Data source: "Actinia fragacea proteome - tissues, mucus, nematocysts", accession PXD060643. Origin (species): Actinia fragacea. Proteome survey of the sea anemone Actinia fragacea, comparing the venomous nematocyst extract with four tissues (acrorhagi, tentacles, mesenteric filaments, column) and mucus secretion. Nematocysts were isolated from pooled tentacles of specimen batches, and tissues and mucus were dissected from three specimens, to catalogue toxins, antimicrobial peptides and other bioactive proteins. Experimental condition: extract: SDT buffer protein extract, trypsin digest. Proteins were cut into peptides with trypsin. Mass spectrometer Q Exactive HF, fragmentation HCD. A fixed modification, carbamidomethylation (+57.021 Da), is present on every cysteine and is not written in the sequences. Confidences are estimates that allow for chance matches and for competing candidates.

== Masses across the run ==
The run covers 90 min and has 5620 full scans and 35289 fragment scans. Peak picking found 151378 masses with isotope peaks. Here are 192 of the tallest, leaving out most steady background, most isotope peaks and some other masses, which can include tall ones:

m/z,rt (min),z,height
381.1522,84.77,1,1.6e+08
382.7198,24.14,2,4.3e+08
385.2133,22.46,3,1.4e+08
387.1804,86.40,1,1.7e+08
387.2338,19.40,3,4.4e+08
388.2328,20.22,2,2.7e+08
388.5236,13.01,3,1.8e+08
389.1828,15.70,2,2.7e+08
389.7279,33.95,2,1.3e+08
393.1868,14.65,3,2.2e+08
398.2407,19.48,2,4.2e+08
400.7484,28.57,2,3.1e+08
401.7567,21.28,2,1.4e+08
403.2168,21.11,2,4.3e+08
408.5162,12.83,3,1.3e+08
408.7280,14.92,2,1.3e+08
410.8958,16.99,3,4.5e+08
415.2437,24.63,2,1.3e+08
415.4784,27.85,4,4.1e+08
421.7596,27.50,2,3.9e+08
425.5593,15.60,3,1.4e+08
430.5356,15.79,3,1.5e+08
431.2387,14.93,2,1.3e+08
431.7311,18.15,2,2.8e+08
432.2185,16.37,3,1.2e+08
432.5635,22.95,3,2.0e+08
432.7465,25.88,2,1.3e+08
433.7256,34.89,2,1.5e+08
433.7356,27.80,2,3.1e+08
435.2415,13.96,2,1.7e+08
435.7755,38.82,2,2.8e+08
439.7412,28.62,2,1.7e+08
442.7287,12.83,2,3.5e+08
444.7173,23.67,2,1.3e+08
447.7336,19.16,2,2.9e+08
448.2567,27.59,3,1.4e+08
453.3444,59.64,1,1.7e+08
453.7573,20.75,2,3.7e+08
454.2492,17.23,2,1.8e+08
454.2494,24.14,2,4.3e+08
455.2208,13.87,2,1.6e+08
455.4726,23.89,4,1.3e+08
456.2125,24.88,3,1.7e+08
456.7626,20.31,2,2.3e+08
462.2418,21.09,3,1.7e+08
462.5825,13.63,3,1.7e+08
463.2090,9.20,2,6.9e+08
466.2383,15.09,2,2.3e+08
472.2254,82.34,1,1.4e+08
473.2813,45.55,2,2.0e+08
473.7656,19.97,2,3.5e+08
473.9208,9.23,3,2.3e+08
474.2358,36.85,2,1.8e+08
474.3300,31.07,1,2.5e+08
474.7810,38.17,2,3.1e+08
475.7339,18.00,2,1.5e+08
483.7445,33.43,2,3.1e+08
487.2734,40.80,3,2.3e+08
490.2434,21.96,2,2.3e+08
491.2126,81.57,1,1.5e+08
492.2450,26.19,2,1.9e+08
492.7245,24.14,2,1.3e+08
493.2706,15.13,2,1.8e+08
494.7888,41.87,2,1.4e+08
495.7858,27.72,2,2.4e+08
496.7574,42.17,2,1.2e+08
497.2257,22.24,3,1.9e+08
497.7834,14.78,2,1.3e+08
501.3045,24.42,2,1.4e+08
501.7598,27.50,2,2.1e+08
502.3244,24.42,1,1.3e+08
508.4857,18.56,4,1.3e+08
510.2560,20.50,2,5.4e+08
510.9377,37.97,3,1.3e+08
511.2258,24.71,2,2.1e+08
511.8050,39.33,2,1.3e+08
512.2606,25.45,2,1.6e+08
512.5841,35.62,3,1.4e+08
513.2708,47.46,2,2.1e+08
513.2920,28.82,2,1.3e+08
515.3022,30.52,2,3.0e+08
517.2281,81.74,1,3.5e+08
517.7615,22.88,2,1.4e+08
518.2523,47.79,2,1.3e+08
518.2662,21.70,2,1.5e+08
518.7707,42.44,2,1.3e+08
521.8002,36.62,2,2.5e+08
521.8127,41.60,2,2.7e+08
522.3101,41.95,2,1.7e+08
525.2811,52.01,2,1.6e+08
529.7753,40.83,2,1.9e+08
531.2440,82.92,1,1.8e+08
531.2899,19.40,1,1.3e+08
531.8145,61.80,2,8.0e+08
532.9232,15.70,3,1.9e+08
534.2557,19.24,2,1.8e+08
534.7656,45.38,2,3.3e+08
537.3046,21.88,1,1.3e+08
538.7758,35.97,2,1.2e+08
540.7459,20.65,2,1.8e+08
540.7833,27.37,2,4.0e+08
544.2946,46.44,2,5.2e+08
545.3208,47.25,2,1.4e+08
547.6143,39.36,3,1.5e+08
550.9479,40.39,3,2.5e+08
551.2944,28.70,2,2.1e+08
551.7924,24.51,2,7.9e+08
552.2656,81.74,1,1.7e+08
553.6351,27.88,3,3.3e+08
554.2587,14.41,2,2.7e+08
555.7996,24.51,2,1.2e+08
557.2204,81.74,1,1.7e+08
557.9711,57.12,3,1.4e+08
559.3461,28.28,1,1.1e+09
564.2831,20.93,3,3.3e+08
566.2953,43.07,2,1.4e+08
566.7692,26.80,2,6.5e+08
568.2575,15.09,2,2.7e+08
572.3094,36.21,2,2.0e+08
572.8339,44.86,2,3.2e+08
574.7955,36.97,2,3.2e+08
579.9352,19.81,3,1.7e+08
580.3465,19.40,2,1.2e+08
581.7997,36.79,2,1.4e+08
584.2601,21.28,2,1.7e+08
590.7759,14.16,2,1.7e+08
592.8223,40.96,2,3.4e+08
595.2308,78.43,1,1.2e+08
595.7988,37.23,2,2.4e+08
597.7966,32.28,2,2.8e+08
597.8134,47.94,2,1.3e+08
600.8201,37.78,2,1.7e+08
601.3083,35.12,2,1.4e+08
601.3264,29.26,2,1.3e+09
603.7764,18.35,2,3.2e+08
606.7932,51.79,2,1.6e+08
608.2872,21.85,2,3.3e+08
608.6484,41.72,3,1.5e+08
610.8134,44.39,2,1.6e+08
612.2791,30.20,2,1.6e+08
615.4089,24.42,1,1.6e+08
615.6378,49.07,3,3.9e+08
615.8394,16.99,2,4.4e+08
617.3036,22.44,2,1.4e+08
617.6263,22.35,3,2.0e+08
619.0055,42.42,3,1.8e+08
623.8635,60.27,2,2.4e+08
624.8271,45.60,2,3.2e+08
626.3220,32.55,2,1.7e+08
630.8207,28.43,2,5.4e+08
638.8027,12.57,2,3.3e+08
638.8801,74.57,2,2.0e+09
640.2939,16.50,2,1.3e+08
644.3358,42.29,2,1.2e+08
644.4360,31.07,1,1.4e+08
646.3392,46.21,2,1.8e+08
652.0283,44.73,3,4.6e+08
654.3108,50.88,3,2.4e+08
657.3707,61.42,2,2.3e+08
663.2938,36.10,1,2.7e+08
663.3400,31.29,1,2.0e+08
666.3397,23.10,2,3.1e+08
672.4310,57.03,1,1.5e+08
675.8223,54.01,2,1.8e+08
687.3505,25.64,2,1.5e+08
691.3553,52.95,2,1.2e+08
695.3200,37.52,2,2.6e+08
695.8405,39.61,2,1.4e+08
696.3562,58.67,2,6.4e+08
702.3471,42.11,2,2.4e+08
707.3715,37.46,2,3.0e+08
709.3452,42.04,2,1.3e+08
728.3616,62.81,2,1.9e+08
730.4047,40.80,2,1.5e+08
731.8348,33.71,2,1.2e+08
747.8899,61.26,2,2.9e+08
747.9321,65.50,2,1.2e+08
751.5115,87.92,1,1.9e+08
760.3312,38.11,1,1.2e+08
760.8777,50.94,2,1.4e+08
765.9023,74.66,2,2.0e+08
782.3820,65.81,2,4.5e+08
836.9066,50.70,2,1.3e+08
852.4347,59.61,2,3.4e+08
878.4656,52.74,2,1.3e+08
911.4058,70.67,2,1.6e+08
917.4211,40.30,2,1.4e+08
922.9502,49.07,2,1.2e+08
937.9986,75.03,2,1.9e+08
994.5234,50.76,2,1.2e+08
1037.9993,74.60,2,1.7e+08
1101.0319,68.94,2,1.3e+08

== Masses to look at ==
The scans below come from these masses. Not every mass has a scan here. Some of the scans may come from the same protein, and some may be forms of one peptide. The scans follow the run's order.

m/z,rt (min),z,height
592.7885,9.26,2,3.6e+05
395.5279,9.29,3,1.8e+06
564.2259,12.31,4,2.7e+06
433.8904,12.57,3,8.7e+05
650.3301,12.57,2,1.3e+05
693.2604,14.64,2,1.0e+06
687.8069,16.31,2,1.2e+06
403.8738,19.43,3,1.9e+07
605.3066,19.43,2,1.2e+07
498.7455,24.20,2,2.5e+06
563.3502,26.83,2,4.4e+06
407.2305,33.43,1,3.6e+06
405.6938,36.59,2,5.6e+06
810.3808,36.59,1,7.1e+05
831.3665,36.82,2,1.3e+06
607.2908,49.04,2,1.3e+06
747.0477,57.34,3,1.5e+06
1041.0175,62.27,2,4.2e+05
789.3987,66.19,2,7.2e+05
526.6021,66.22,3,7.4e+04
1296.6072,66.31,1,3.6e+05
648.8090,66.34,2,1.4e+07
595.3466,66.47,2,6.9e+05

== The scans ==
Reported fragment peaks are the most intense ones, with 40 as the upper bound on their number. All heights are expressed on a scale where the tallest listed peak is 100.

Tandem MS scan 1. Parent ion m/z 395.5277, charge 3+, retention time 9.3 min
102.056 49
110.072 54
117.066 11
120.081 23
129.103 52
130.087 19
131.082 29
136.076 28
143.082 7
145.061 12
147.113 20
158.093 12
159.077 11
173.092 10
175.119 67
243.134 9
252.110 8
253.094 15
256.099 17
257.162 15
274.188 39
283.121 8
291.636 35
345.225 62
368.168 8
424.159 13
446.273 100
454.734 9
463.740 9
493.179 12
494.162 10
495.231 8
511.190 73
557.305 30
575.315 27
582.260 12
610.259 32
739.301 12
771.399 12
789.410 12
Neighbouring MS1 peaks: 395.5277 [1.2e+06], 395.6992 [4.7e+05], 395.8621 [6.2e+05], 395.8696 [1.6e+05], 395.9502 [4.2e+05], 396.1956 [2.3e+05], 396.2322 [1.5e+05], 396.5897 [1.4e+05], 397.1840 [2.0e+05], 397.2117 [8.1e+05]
Interpreted peaks:
mz,ion
102.056,Imm-E
110.072,Imm-H
117.066,a2
145.061,b2
158.093,y1-NH3
173.092,int(TA)
175.119,y1
252.110,int(NH)
253.094,int(HD)
256.099,b5++
257.162,y2-NH3
274.188,y2
345.225,y3
424.159,int(GNHD)
446.273,y4
454.734,y8-H2O++
463.740,y8++
493.179,b5-H2O
494.162,b5-NH3
511.190,b5
557.305,y5-H2O
575.315,y5
582.260,a6
610.259,b6
739.301,b7
771.399,y7-H2O
789.410,y7
ID: SGNHDVETAVR
Reliability: 99%
Protein: Matrilysin-like (LOC116291177, A0A6P8HNB5, Actinia tenebrosa)

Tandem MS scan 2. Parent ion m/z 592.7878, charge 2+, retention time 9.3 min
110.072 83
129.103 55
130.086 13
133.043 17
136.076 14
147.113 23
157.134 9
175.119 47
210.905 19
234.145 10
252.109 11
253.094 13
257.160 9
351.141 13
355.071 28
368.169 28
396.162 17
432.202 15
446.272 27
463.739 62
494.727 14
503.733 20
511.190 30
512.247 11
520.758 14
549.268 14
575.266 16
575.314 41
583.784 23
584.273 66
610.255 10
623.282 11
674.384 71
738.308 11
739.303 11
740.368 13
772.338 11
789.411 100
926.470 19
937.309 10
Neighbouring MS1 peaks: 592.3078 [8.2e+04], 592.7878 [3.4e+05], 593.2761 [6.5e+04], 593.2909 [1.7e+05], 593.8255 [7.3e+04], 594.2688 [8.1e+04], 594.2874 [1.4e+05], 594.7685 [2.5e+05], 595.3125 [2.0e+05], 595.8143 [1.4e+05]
Same neutral mass as scan 1, at another charge and at about the same time. Recurring here: that scan's b5, b6, b7, y1, y4, y5, y7 and y8++.
Interpreted peaks:
mz,ion
110.072,Imm-H
175.119,y1
252.109,int(NH)
253.094,int(HD)
257.160,y2-NH3
368.169,a4
396.162,b4
446.272,y4
463.739,y8++
511.190,b5
512.247,y9-NH3++
520.758,y9++
549.268,y10++
575.314,y5
583.784,precursor-H2O++
584.273,precursor-NH3++
610.255,b6
674.384,y6
739.303,b7
789.411,y7
926.470,y8
ID: SGNHDVETAVR
Reliability: 99%
Protein: Matrilysin-like (LOC116291177, A0A6P8HNB5, Actinia tenebrosa)

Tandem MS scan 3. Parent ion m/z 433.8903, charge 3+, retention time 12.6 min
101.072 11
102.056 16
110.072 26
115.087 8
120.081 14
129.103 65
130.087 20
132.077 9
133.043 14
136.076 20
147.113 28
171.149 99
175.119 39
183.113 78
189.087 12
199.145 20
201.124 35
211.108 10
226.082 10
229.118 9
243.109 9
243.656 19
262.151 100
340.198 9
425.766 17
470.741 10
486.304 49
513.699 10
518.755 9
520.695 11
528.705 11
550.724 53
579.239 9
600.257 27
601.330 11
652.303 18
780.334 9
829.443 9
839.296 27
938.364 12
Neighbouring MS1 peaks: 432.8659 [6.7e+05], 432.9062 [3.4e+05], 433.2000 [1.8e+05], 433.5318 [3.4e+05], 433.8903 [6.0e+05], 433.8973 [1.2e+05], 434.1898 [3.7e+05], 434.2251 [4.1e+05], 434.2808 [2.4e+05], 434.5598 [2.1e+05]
Interpreted peaks:
mz,ion
101.072,Imm-Q
102.056,a1
129.103,y1-H2O
130.087,y1-NH3
147.113,y1
201.124,a2
211.108,b2-H2O
229.118,b2
243.656,y4++
340.198,int(PNK)
470.741,y8-NH3++
486.304,y4
601.330,y5
829.443,y7
ID: EVNQDLDPNKK
Reliability: 99%
Protein: Translocon-associated protein subunit gamma (LOC116305536, A0A6P8IW79, Actinia tenebrosa)

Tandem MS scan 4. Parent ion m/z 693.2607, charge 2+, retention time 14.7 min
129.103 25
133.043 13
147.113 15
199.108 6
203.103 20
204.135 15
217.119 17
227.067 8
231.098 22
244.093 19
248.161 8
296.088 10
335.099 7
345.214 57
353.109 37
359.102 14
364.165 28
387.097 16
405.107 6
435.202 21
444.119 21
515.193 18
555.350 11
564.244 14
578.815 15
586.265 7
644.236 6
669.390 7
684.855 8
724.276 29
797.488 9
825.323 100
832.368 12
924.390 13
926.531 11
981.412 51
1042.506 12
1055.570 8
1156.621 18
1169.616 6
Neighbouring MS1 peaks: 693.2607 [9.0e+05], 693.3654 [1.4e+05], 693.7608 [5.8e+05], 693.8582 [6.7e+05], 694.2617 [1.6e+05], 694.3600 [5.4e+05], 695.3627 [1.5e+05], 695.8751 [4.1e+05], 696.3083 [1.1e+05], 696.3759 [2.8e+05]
Interpreted peaks: no assignments
ID: no peptide assigned

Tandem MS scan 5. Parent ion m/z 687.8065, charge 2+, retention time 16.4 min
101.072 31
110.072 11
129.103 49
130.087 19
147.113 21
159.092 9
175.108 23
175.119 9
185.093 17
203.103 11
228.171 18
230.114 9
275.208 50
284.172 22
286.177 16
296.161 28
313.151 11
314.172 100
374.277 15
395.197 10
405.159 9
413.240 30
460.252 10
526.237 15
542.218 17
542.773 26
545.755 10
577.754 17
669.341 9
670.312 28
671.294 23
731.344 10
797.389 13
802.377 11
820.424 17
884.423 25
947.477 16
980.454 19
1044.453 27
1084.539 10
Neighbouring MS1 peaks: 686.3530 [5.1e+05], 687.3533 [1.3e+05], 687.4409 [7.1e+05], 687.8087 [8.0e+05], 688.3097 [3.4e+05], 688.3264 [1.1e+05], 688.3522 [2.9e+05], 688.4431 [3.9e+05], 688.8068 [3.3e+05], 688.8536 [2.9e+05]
Interpreted peaks:
mz,ion
101.072,Imm-Q
129.103,y1-H2O
130.087,y1-NH3
147.113,y1
175.108,a2
185.093,b2-H2O
203.103,b2
313.151,b3-H2O
395.197,y3
526.237,y4
577.754,y10-H2O++
797.389,y7
820.424,y8-CH4SO
884.423,y8
980.454,y9-CH4SO
1044.453,y9
ID: TTQCSGTIMTM[Oxidation]K
Reliability: 95%
Protein: EGF and laminin G domain-containing protein-like (LOC116295432, A0A6P8HRT5, Actinia tenebrosa)

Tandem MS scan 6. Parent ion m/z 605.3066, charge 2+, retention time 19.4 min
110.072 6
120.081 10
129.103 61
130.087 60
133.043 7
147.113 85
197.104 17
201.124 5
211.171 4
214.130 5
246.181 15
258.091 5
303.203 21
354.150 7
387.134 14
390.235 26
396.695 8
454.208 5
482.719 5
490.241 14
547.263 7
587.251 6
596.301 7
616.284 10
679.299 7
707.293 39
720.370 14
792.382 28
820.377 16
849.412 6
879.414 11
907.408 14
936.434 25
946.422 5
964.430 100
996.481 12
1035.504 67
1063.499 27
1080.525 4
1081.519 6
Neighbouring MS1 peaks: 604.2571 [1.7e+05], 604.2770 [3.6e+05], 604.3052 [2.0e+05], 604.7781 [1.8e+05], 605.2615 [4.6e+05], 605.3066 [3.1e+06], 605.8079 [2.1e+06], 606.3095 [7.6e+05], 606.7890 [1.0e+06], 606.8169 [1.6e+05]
Interpreted peaks:
mz,ion
120.081,Imm-F
129.103,y1-H2O
130.087,y1-NH3
133.043,Imm-C(cam)
147.113,y1
197.104,b2-NH3
201.124,int(IS)
214.130,b2
246.181,y2
303.203,y3
354.150,b6++
390.235,y4
454.208,b8++
482.719,b9++
490.241,b4
547.263,b5
596.301,precursor-H2O++
679.299,a6
707.293,b6
720.370,y7
792.382,a7
820.377,b7
849.412,y8
879.414,a8
907.408,b8
936.434,a9
946.422,b9-H2O
964.430,b9
996.481,y9
1035.504,a10
1063.499,b10
ID: GRFEGCISGVK
Reliability: 99%
Protein: EGF and laminin G domain-containing protein-like (LOC116295432, A0A6P8HRT5, Actinia tenebrosa)

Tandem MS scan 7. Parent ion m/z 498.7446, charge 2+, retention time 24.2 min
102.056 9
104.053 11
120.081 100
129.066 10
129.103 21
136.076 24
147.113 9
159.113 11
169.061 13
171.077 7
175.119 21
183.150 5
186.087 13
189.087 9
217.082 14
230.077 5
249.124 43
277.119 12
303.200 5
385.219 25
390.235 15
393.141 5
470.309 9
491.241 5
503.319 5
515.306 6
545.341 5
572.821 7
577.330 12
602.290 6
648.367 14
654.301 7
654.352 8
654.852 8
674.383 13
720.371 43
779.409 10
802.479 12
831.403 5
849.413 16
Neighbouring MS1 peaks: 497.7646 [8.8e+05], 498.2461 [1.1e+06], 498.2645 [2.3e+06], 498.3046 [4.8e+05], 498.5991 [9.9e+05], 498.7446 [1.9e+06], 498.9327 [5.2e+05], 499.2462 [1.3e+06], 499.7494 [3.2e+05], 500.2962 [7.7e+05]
Compared with scan 6, the neutral mass is about 213.12 Da lighter. The peaks in common include that scan's y1, y3, y4, y7 and y8. Moved by the same mass: that scan's b4 to 277.119 (b2 here).
Interpreted peaks:
mz,ion
102.056,Imm-E
120.081,Imm-F
129.103,y1-H2O
147.113,y1
249.124,a2
277.119,b2
303.200,y3
390.235,y4
503.319,y5
720.371,y7
831.403,y8-H2O
849.413,y8
ID: FEGCISGVK
Reliability: 99%
Protein: EGF and laminin G domain-containing protein-like (LOC116295432, A0A6P8HRT5, Actinia tenebrosa)

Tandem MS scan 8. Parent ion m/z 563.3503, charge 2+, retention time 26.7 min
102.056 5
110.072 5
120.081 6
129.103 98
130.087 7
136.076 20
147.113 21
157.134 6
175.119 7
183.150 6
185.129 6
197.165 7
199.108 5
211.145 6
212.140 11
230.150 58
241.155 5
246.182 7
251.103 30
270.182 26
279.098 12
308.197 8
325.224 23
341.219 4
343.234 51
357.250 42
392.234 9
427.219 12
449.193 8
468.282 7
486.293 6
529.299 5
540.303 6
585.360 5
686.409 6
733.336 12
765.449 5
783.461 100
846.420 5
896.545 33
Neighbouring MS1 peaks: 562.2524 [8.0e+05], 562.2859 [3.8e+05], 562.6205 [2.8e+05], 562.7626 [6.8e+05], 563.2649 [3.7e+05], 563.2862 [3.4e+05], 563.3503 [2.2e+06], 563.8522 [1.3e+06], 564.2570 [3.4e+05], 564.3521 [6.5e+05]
Interpreted peaks:
mz,ion
102.056,Imm-E
129.103,y1-H2O
130.087,y1-NH3
147.113,y1
183.150,int(LP-CO)
199.108,int(PT)
211.145,int(LP)
212.140,b2-H2O
230.150,b2
325.224,b3-H2O
343.234,b3
357.250,y3
392.234,y7++
427.219,int(PTVE)
468.282,y4-H2O
486.293,y4
585.360,y5
686.409,y6
765.449,y7-H2O
783.461,y7
896.545,y8
ID: TKLPTVEPIK
Reliability: 99%
Protein: EGF and laminin G domain-containing protein-like (LOC116295432, A0A6P8HRT5, Actinia tenebrosa)

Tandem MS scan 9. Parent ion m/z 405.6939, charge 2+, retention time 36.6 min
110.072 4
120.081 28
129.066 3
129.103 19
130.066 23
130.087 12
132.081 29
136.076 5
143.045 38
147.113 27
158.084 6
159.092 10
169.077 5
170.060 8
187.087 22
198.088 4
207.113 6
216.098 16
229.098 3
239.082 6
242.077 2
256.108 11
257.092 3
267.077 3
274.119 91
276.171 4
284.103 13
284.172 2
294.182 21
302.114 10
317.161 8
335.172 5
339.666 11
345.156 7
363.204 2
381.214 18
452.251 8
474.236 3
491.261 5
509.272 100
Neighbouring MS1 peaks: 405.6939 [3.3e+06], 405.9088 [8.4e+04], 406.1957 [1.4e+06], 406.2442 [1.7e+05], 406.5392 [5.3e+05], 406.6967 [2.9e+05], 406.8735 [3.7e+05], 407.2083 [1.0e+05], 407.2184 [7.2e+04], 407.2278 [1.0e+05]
Interpreted peaks:
mz,ion
120.081,Imm-F
129.066,int(GA)
129.103,y1-H2O
130.087,y1-NH3
147.113,y1
159.092,Imm-W
198.088,int(GAS-H2O)
216.098,int(GAS)
274.119,a2
276.171,y2-H2O
284.103,b2-H2O
294.182,y2
302.114,b2
339.666,y6-NH3++
363.204,y3-H2O
381.214,y3
452.251,y4
491.261,y5-H2O
509.272,y5
ID: DWGASFK
Reliability: 99%
Protein: EGF and laminin G domain-containing protein-like (LOC116295432, A0A6P8HRT5, Actinia tenebrosa)

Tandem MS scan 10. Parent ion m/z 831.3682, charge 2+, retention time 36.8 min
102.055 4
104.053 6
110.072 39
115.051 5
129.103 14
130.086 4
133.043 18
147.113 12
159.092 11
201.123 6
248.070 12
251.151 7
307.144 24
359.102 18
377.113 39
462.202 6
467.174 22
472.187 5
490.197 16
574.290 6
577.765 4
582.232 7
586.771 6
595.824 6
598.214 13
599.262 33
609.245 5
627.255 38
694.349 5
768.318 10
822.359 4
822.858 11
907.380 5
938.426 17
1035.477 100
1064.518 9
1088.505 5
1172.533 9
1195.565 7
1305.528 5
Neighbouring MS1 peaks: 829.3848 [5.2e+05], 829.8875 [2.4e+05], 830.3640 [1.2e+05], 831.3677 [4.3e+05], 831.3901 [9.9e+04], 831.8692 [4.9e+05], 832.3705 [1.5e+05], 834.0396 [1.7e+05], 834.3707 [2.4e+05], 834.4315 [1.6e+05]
Interpreted peaks:
mz,ion
102.055,Imm-E
104.053,Imm-M
110.072,Imm-H
129.103,y1-H2O
130.086,y1-NH3
133.043,a1
147.113,y1
248.070,b2
251.151,int(LH)
307.144,y2
359.102,b3-H2O
377.113,b3
462.202,a4
467.174,y3
472.187,b4-H2O
490.197,b4
586.771,y10++
598.214,y4
599.262,a5
609.245,b5-H2O
627.255,b5
768.318,y6
822.359,precursor-H2O++
822.858,precursor-NH3++
938.426,y8
1035.477,y9
1064.518,b10
1172.533,y10
1195.565,b11
ID: CSELHPGLGLMCCK
Reliability: 99%
Protein: Uncharacterized protein LOC116308182 (LOC116308182, A0A6P8J442, Actinia tenebrosa)

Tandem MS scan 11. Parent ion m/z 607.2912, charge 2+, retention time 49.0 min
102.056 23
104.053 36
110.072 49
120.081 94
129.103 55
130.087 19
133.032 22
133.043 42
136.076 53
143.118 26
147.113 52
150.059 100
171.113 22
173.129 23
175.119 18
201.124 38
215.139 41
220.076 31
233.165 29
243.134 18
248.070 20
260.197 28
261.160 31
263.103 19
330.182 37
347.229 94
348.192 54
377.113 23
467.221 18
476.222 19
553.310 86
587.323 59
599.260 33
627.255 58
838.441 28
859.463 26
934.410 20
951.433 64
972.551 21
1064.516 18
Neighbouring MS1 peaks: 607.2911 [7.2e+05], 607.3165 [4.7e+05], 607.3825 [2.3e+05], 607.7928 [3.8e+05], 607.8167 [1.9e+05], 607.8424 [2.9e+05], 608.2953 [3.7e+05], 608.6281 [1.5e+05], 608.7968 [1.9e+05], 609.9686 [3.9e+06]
Compared with scan 10, this peptide measures about 448.15 Da lighter. The peaks in common include scan 10's b2, b3, b5 and b10. Shifted by that mass: scan 10's y4 to 150.059 (y1 here), y9 to 587.323 (y6 here).
Interpreted peaks:
mz,ion
102.056,Imm-E
104.053,Imm-M
110.072,Imm-H
133.043,a1
150.059,y1
220.076,a2
248.070,b2
377.113,b3
467.221,b9-H2O++
476.222,b9++
587.323,y6
599.260,a5
627.255,b5
951.433,b9
1064.516,b10
ID: CSELHPGLGLM
Reliability: 98%
Protein: Uncharacterized protein LOC116308182 (LOC116308182, A0A6P8J442, Actinia tenebrosa)

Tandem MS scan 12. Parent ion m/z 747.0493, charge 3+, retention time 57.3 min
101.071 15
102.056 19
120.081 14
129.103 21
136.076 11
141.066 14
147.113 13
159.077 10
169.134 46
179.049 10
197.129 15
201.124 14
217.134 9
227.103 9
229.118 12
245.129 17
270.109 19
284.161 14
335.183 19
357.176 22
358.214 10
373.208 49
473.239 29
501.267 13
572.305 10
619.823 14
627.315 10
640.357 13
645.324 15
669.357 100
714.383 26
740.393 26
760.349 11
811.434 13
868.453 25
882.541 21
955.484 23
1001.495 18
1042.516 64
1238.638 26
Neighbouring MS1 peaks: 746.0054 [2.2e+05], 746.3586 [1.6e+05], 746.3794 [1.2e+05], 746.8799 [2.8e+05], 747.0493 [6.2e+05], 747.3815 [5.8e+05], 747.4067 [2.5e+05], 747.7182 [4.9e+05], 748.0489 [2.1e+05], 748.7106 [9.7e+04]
Interpreted peaks:
mz,ion
101.071,Imm-Q
102.056,Imm-E
120.081,Imm-F
129.103,y1-H2O
141.066,b2-H2O
147.113,y1
159.077,b2
201.124,int(IS)
217.134,int(PF-CO)
227.103,int(EP)
229.118,int(ID)
245.129,int(PF)
270.109,b3-H2O
335.183,y7++
357.176,int(DLQ)
358.214,int(PFI)
373.208,y3
473.239,int(PFID)
501.267,y5
572.305,y6
627.315,b6-H2O
645.324,b6
669.357,y7
714.383,int(PFIDLQ)
740.393,y8
760.349,b7
811.434,y9
868.453,y10
1001.495,b9
ID: ASEPFIDLQPISAGAAPAGAPEK via the M+2 peak
Reliability: 60%
Close rivals: ASEPFIDLQ[Deamidated]PISAGAAPAGAPEK via the M+1 peak, probability 25%
Either deamidation, or the instrument picked a heavier isotope.
Protein: EGF and laminin G domain-containing protein-like (LOC116295432, A0A6P8HRT5, Actinia tenebrosa)

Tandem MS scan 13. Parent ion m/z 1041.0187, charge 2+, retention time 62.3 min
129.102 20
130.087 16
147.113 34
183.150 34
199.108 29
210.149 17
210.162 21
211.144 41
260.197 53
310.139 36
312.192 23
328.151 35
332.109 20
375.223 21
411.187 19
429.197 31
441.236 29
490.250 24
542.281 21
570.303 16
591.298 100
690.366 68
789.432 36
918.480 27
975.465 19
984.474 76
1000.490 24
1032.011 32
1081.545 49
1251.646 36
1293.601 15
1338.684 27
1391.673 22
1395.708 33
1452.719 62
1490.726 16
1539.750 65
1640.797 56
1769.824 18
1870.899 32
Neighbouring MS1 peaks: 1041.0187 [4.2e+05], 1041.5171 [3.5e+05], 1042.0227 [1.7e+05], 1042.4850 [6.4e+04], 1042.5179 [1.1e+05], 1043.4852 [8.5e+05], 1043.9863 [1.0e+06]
Interpreted peaks:
mz,ion
129.102,y1-H2O
130.087,y1-NH3
147.113,y1
183.150,a2
199.108,int(PT)
211.144,b2
260.197,y2
310.139,int(PTE-H2O)
312.192,b3
328.151,int(PTE)
332.109,int(TDD)
375.223,y3
429.197,int(PTET)
441.236,b4
490.250,y4
542.281,b5
591.298,y5
690.366,y6
789.432,y7
918.480,y8
975.465,y19-H2O++
984.474,y19++
1000.490,b11
1032.011,precursor-H2O++
1081.545,y9
1251.646,y11
1338.684,y12
1391.673,b14
1395.708,y13
1452.719,y14
1490.726,b15
1539.750,y15
1640.797,y16
1769.824,y17
1870.899,y18
ID: IPTETSGGSGLYEVVTDDIK
Reliability: 99%
Protein: Uncharacterized protein LOC116288233 isoform X1 (LOC116288233, A0A6P8H3C0, Actinia tenebrosa)

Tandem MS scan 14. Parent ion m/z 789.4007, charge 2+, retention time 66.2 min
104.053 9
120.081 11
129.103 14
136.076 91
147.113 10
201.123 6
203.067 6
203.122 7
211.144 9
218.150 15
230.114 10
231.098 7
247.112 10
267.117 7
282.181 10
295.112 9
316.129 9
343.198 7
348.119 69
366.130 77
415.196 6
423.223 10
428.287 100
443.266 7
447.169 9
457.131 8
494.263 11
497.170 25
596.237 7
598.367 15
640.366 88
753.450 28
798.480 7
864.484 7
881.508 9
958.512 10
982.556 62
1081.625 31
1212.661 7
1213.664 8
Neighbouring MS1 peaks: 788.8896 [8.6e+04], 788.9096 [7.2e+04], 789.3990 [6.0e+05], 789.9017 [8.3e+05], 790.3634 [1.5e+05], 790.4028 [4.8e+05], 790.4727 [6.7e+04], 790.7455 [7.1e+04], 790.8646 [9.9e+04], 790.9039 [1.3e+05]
Interpreted peaks:
mz,ion
104.053,Imm-M
129.103,y1-H2O
136.076,Imm-Y
147.113,y1
201.123,y2-NH3
203.067,b2
211.144,int(LP)
218.150,y2
230.114,int(TQ)
267.117,int(YM-CO)
282.181,int(PLA)
295.112,int(YM)
343.198,int(TQL)
348.119,b3-H2O
366.130,b3
423.223,int(LPDP)
428.287,y4
494.263,int(PDPLA)
497.170,b4
596.237,b5
640.366,y6
753.450,y7
864.484,y8-NH3
881.508,y8
982.556,y9
1081.625,y10
1212.661,y11
1213.664,y11 iso1
ID: DSYMVTQLPDPLAK
Reliability: 99%
Protein: F-box protein At5g06550-like (LOC116300140, A0A6P8IEU9, Actinia tenebrosa)

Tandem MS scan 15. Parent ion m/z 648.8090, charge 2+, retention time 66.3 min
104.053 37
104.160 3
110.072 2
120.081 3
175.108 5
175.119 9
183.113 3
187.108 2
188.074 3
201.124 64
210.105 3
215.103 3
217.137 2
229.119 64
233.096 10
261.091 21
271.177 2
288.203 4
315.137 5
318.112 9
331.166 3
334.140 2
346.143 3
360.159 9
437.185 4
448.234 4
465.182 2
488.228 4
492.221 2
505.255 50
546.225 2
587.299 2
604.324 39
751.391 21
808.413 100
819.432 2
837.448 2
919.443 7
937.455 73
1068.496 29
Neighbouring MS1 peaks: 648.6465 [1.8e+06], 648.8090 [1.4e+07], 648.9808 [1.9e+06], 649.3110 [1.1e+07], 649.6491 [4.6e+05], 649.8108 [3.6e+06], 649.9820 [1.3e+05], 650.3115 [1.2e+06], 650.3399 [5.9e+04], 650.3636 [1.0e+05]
Interpreted peaks:
mz,ion
104.053,Imm-M
120.081,Imm-F
175.119,y1
201.124,a2
229.119,b2
233.096,int(ME-CO)
261.091,int(ME)
271.177,y2-NH3
288.203,y2
318.112,int(MEG)
334.140,int(EGF)
360.159,b3
448.234,y3
465.182,int(MEGF)
488.228,y4-NH3
505.255,y4
546.225,b5
587.299,y5-NH3
604.324,y5
751.391,y6
808.413,y7
919.443,y8-H2O
937.455,y8
1068.496,y9
ID: DLMEGFVGCIR
Reliability: 99%
Protein: EGF and laminin G domain-containing protein-like (LOC116295432, A0A6P8HRT5, Actinia tenebrosa)

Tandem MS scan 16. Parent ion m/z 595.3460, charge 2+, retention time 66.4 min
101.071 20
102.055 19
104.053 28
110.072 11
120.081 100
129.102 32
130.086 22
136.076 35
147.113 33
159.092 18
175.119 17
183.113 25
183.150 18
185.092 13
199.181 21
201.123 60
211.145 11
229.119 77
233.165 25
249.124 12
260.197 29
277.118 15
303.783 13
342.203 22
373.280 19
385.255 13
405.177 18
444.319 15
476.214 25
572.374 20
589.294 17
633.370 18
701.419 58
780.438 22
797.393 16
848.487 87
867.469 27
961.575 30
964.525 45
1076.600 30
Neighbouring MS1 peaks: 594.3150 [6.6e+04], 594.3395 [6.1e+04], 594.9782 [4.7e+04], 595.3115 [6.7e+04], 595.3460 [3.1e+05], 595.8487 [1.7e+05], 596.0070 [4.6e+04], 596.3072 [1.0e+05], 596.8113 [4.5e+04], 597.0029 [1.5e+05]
Interpreted peaks:
mz,ion
101.071,Imm-Q
102.055,Imm-E
120.081,Imm-F
129.102,y1-H2O
130.086,y1-NH3
147.113,y1
201.123,a2
229.119,b2
249.124,int(FE-CO)
260.197,y2
277.118,int(FE)
342.203,b3
373.280,y3
405.177,int(FEQ)
444.319,y4
476.214,int(FEQA)
572.374,y5
701.419,y6
848.487,y7
961.575,y8
1076.600,y9
ID: LDIFEQAILK
Reliability: 99%
Protein: 26S proteasome non-ATPase regulatory subunit 1 (LOC116295565, A0A6P8I2Z3, Actinia tenebrosa)

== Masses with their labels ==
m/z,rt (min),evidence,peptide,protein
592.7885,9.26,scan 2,SGNHDVETAVR,Matrilysin-like (A0A6P8HNB5)
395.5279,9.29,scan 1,SGNHDVETAVR,Matrilysin-like (A0A6P8HNB5)
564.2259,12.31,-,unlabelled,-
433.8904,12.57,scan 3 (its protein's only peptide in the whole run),EVNQDLDPNKK,Translocon-associated protein subunit gamma (A0A6P8IW79) (rests on one peptide)
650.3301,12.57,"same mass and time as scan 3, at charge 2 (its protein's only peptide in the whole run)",EVNQDLDPNKK,Translocon-associated protein subunit gamma (A0A6P8IW79) (rests on one peptide)
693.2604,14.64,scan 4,unlabelled,-
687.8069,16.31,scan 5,TTQCSGTIMTM[Oxidation]K,EGF and laminin G domain-containing protein-like (A0A6P8HRT5)
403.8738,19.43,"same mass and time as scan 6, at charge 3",GRFEGCISGVK,EGF and laminin G domain-containing protein-like (A0A6P8HRT5)
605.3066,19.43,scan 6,GRFEGCISGVK,EGF and laminin G domain-containing protein-like (A0A6P8HRT5)
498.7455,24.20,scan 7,FEGCISGVK,EGF and laminin G domain-containing protein-like (A0A6P8HRT5)
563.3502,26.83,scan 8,TKLPTVEPIK,EGF and laminin G domain-containing protein-like (A0A6P8HRT5)
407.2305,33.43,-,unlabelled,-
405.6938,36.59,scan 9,DWGASFK,EGF and laminin G domain-containing protein-like (A0A6P8HRT5)
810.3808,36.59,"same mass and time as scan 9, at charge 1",DWGASFK,EGF and laminin G domain-containing protein-like (A0A6P8HRT5)
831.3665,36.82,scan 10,CSELHPGLGLMCCK,Uncharacterized protein LOC116308182 (A0A6P8J442)
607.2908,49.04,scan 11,CSELHPGLGLM,Uncharacterized protein LOC116308182 (A0A6P8J442)
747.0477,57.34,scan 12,ASEPFIDLQPISAGAAPAGAPEK via the M+2 peak (uncertain),EGF and laminin G domain-containing protein-like (A0A6P8HRT5)
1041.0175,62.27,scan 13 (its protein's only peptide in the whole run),IPTETSGGSGLYEVVTDDIK,Uncharacterized protein LOC116288233 isoform X1 (A0A6P8H3C0) (rests on one peptide)
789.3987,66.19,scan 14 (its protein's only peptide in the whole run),DSYMVTQLPDPLAK,F-box protein At5g06550-like (A0A6P8IEU9) (rests on one peptide)
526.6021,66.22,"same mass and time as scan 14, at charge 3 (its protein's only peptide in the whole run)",DSYMVTQLPDPLAK,F-box protein At5g06550-like (A0A6P8IEU9) (rests on one peptide)
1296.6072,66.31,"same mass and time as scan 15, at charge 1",DLMEGFVGCIR,EGF and laminin G domain-containing protein-like (A0A6P8HRT5)
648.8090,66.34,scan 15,DLMEGFVGCIR,EGF and laminin G domain-containing protein-like (A0A6P8HRT5)
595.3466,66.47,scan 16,LDIFEQAILK,26S proteasome non-ATPase regulatory subunit 1 (A0A6P8I2Z3)

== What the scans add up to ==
- Scans 5, 6, 7, 8, 9, 12 and 15: 7 peptides of EGF and laminin G domain-containing protein-like (LOC116295432, A0A6P8HRT5, Actinia tenebrosa). These scans cover residues 780-790, 855-861, 889-900, 994-1004, 1013-1022 and 1130-1152 of its 1158 residues.
- Scans 10 and 11: 2 peptides of Uncharacterized protein LOC116308182 (LOC116308182, A0A6P8J442, Actinia tenebrosa). These scans cover residues 304-314 and 495-508 of its 597 residues.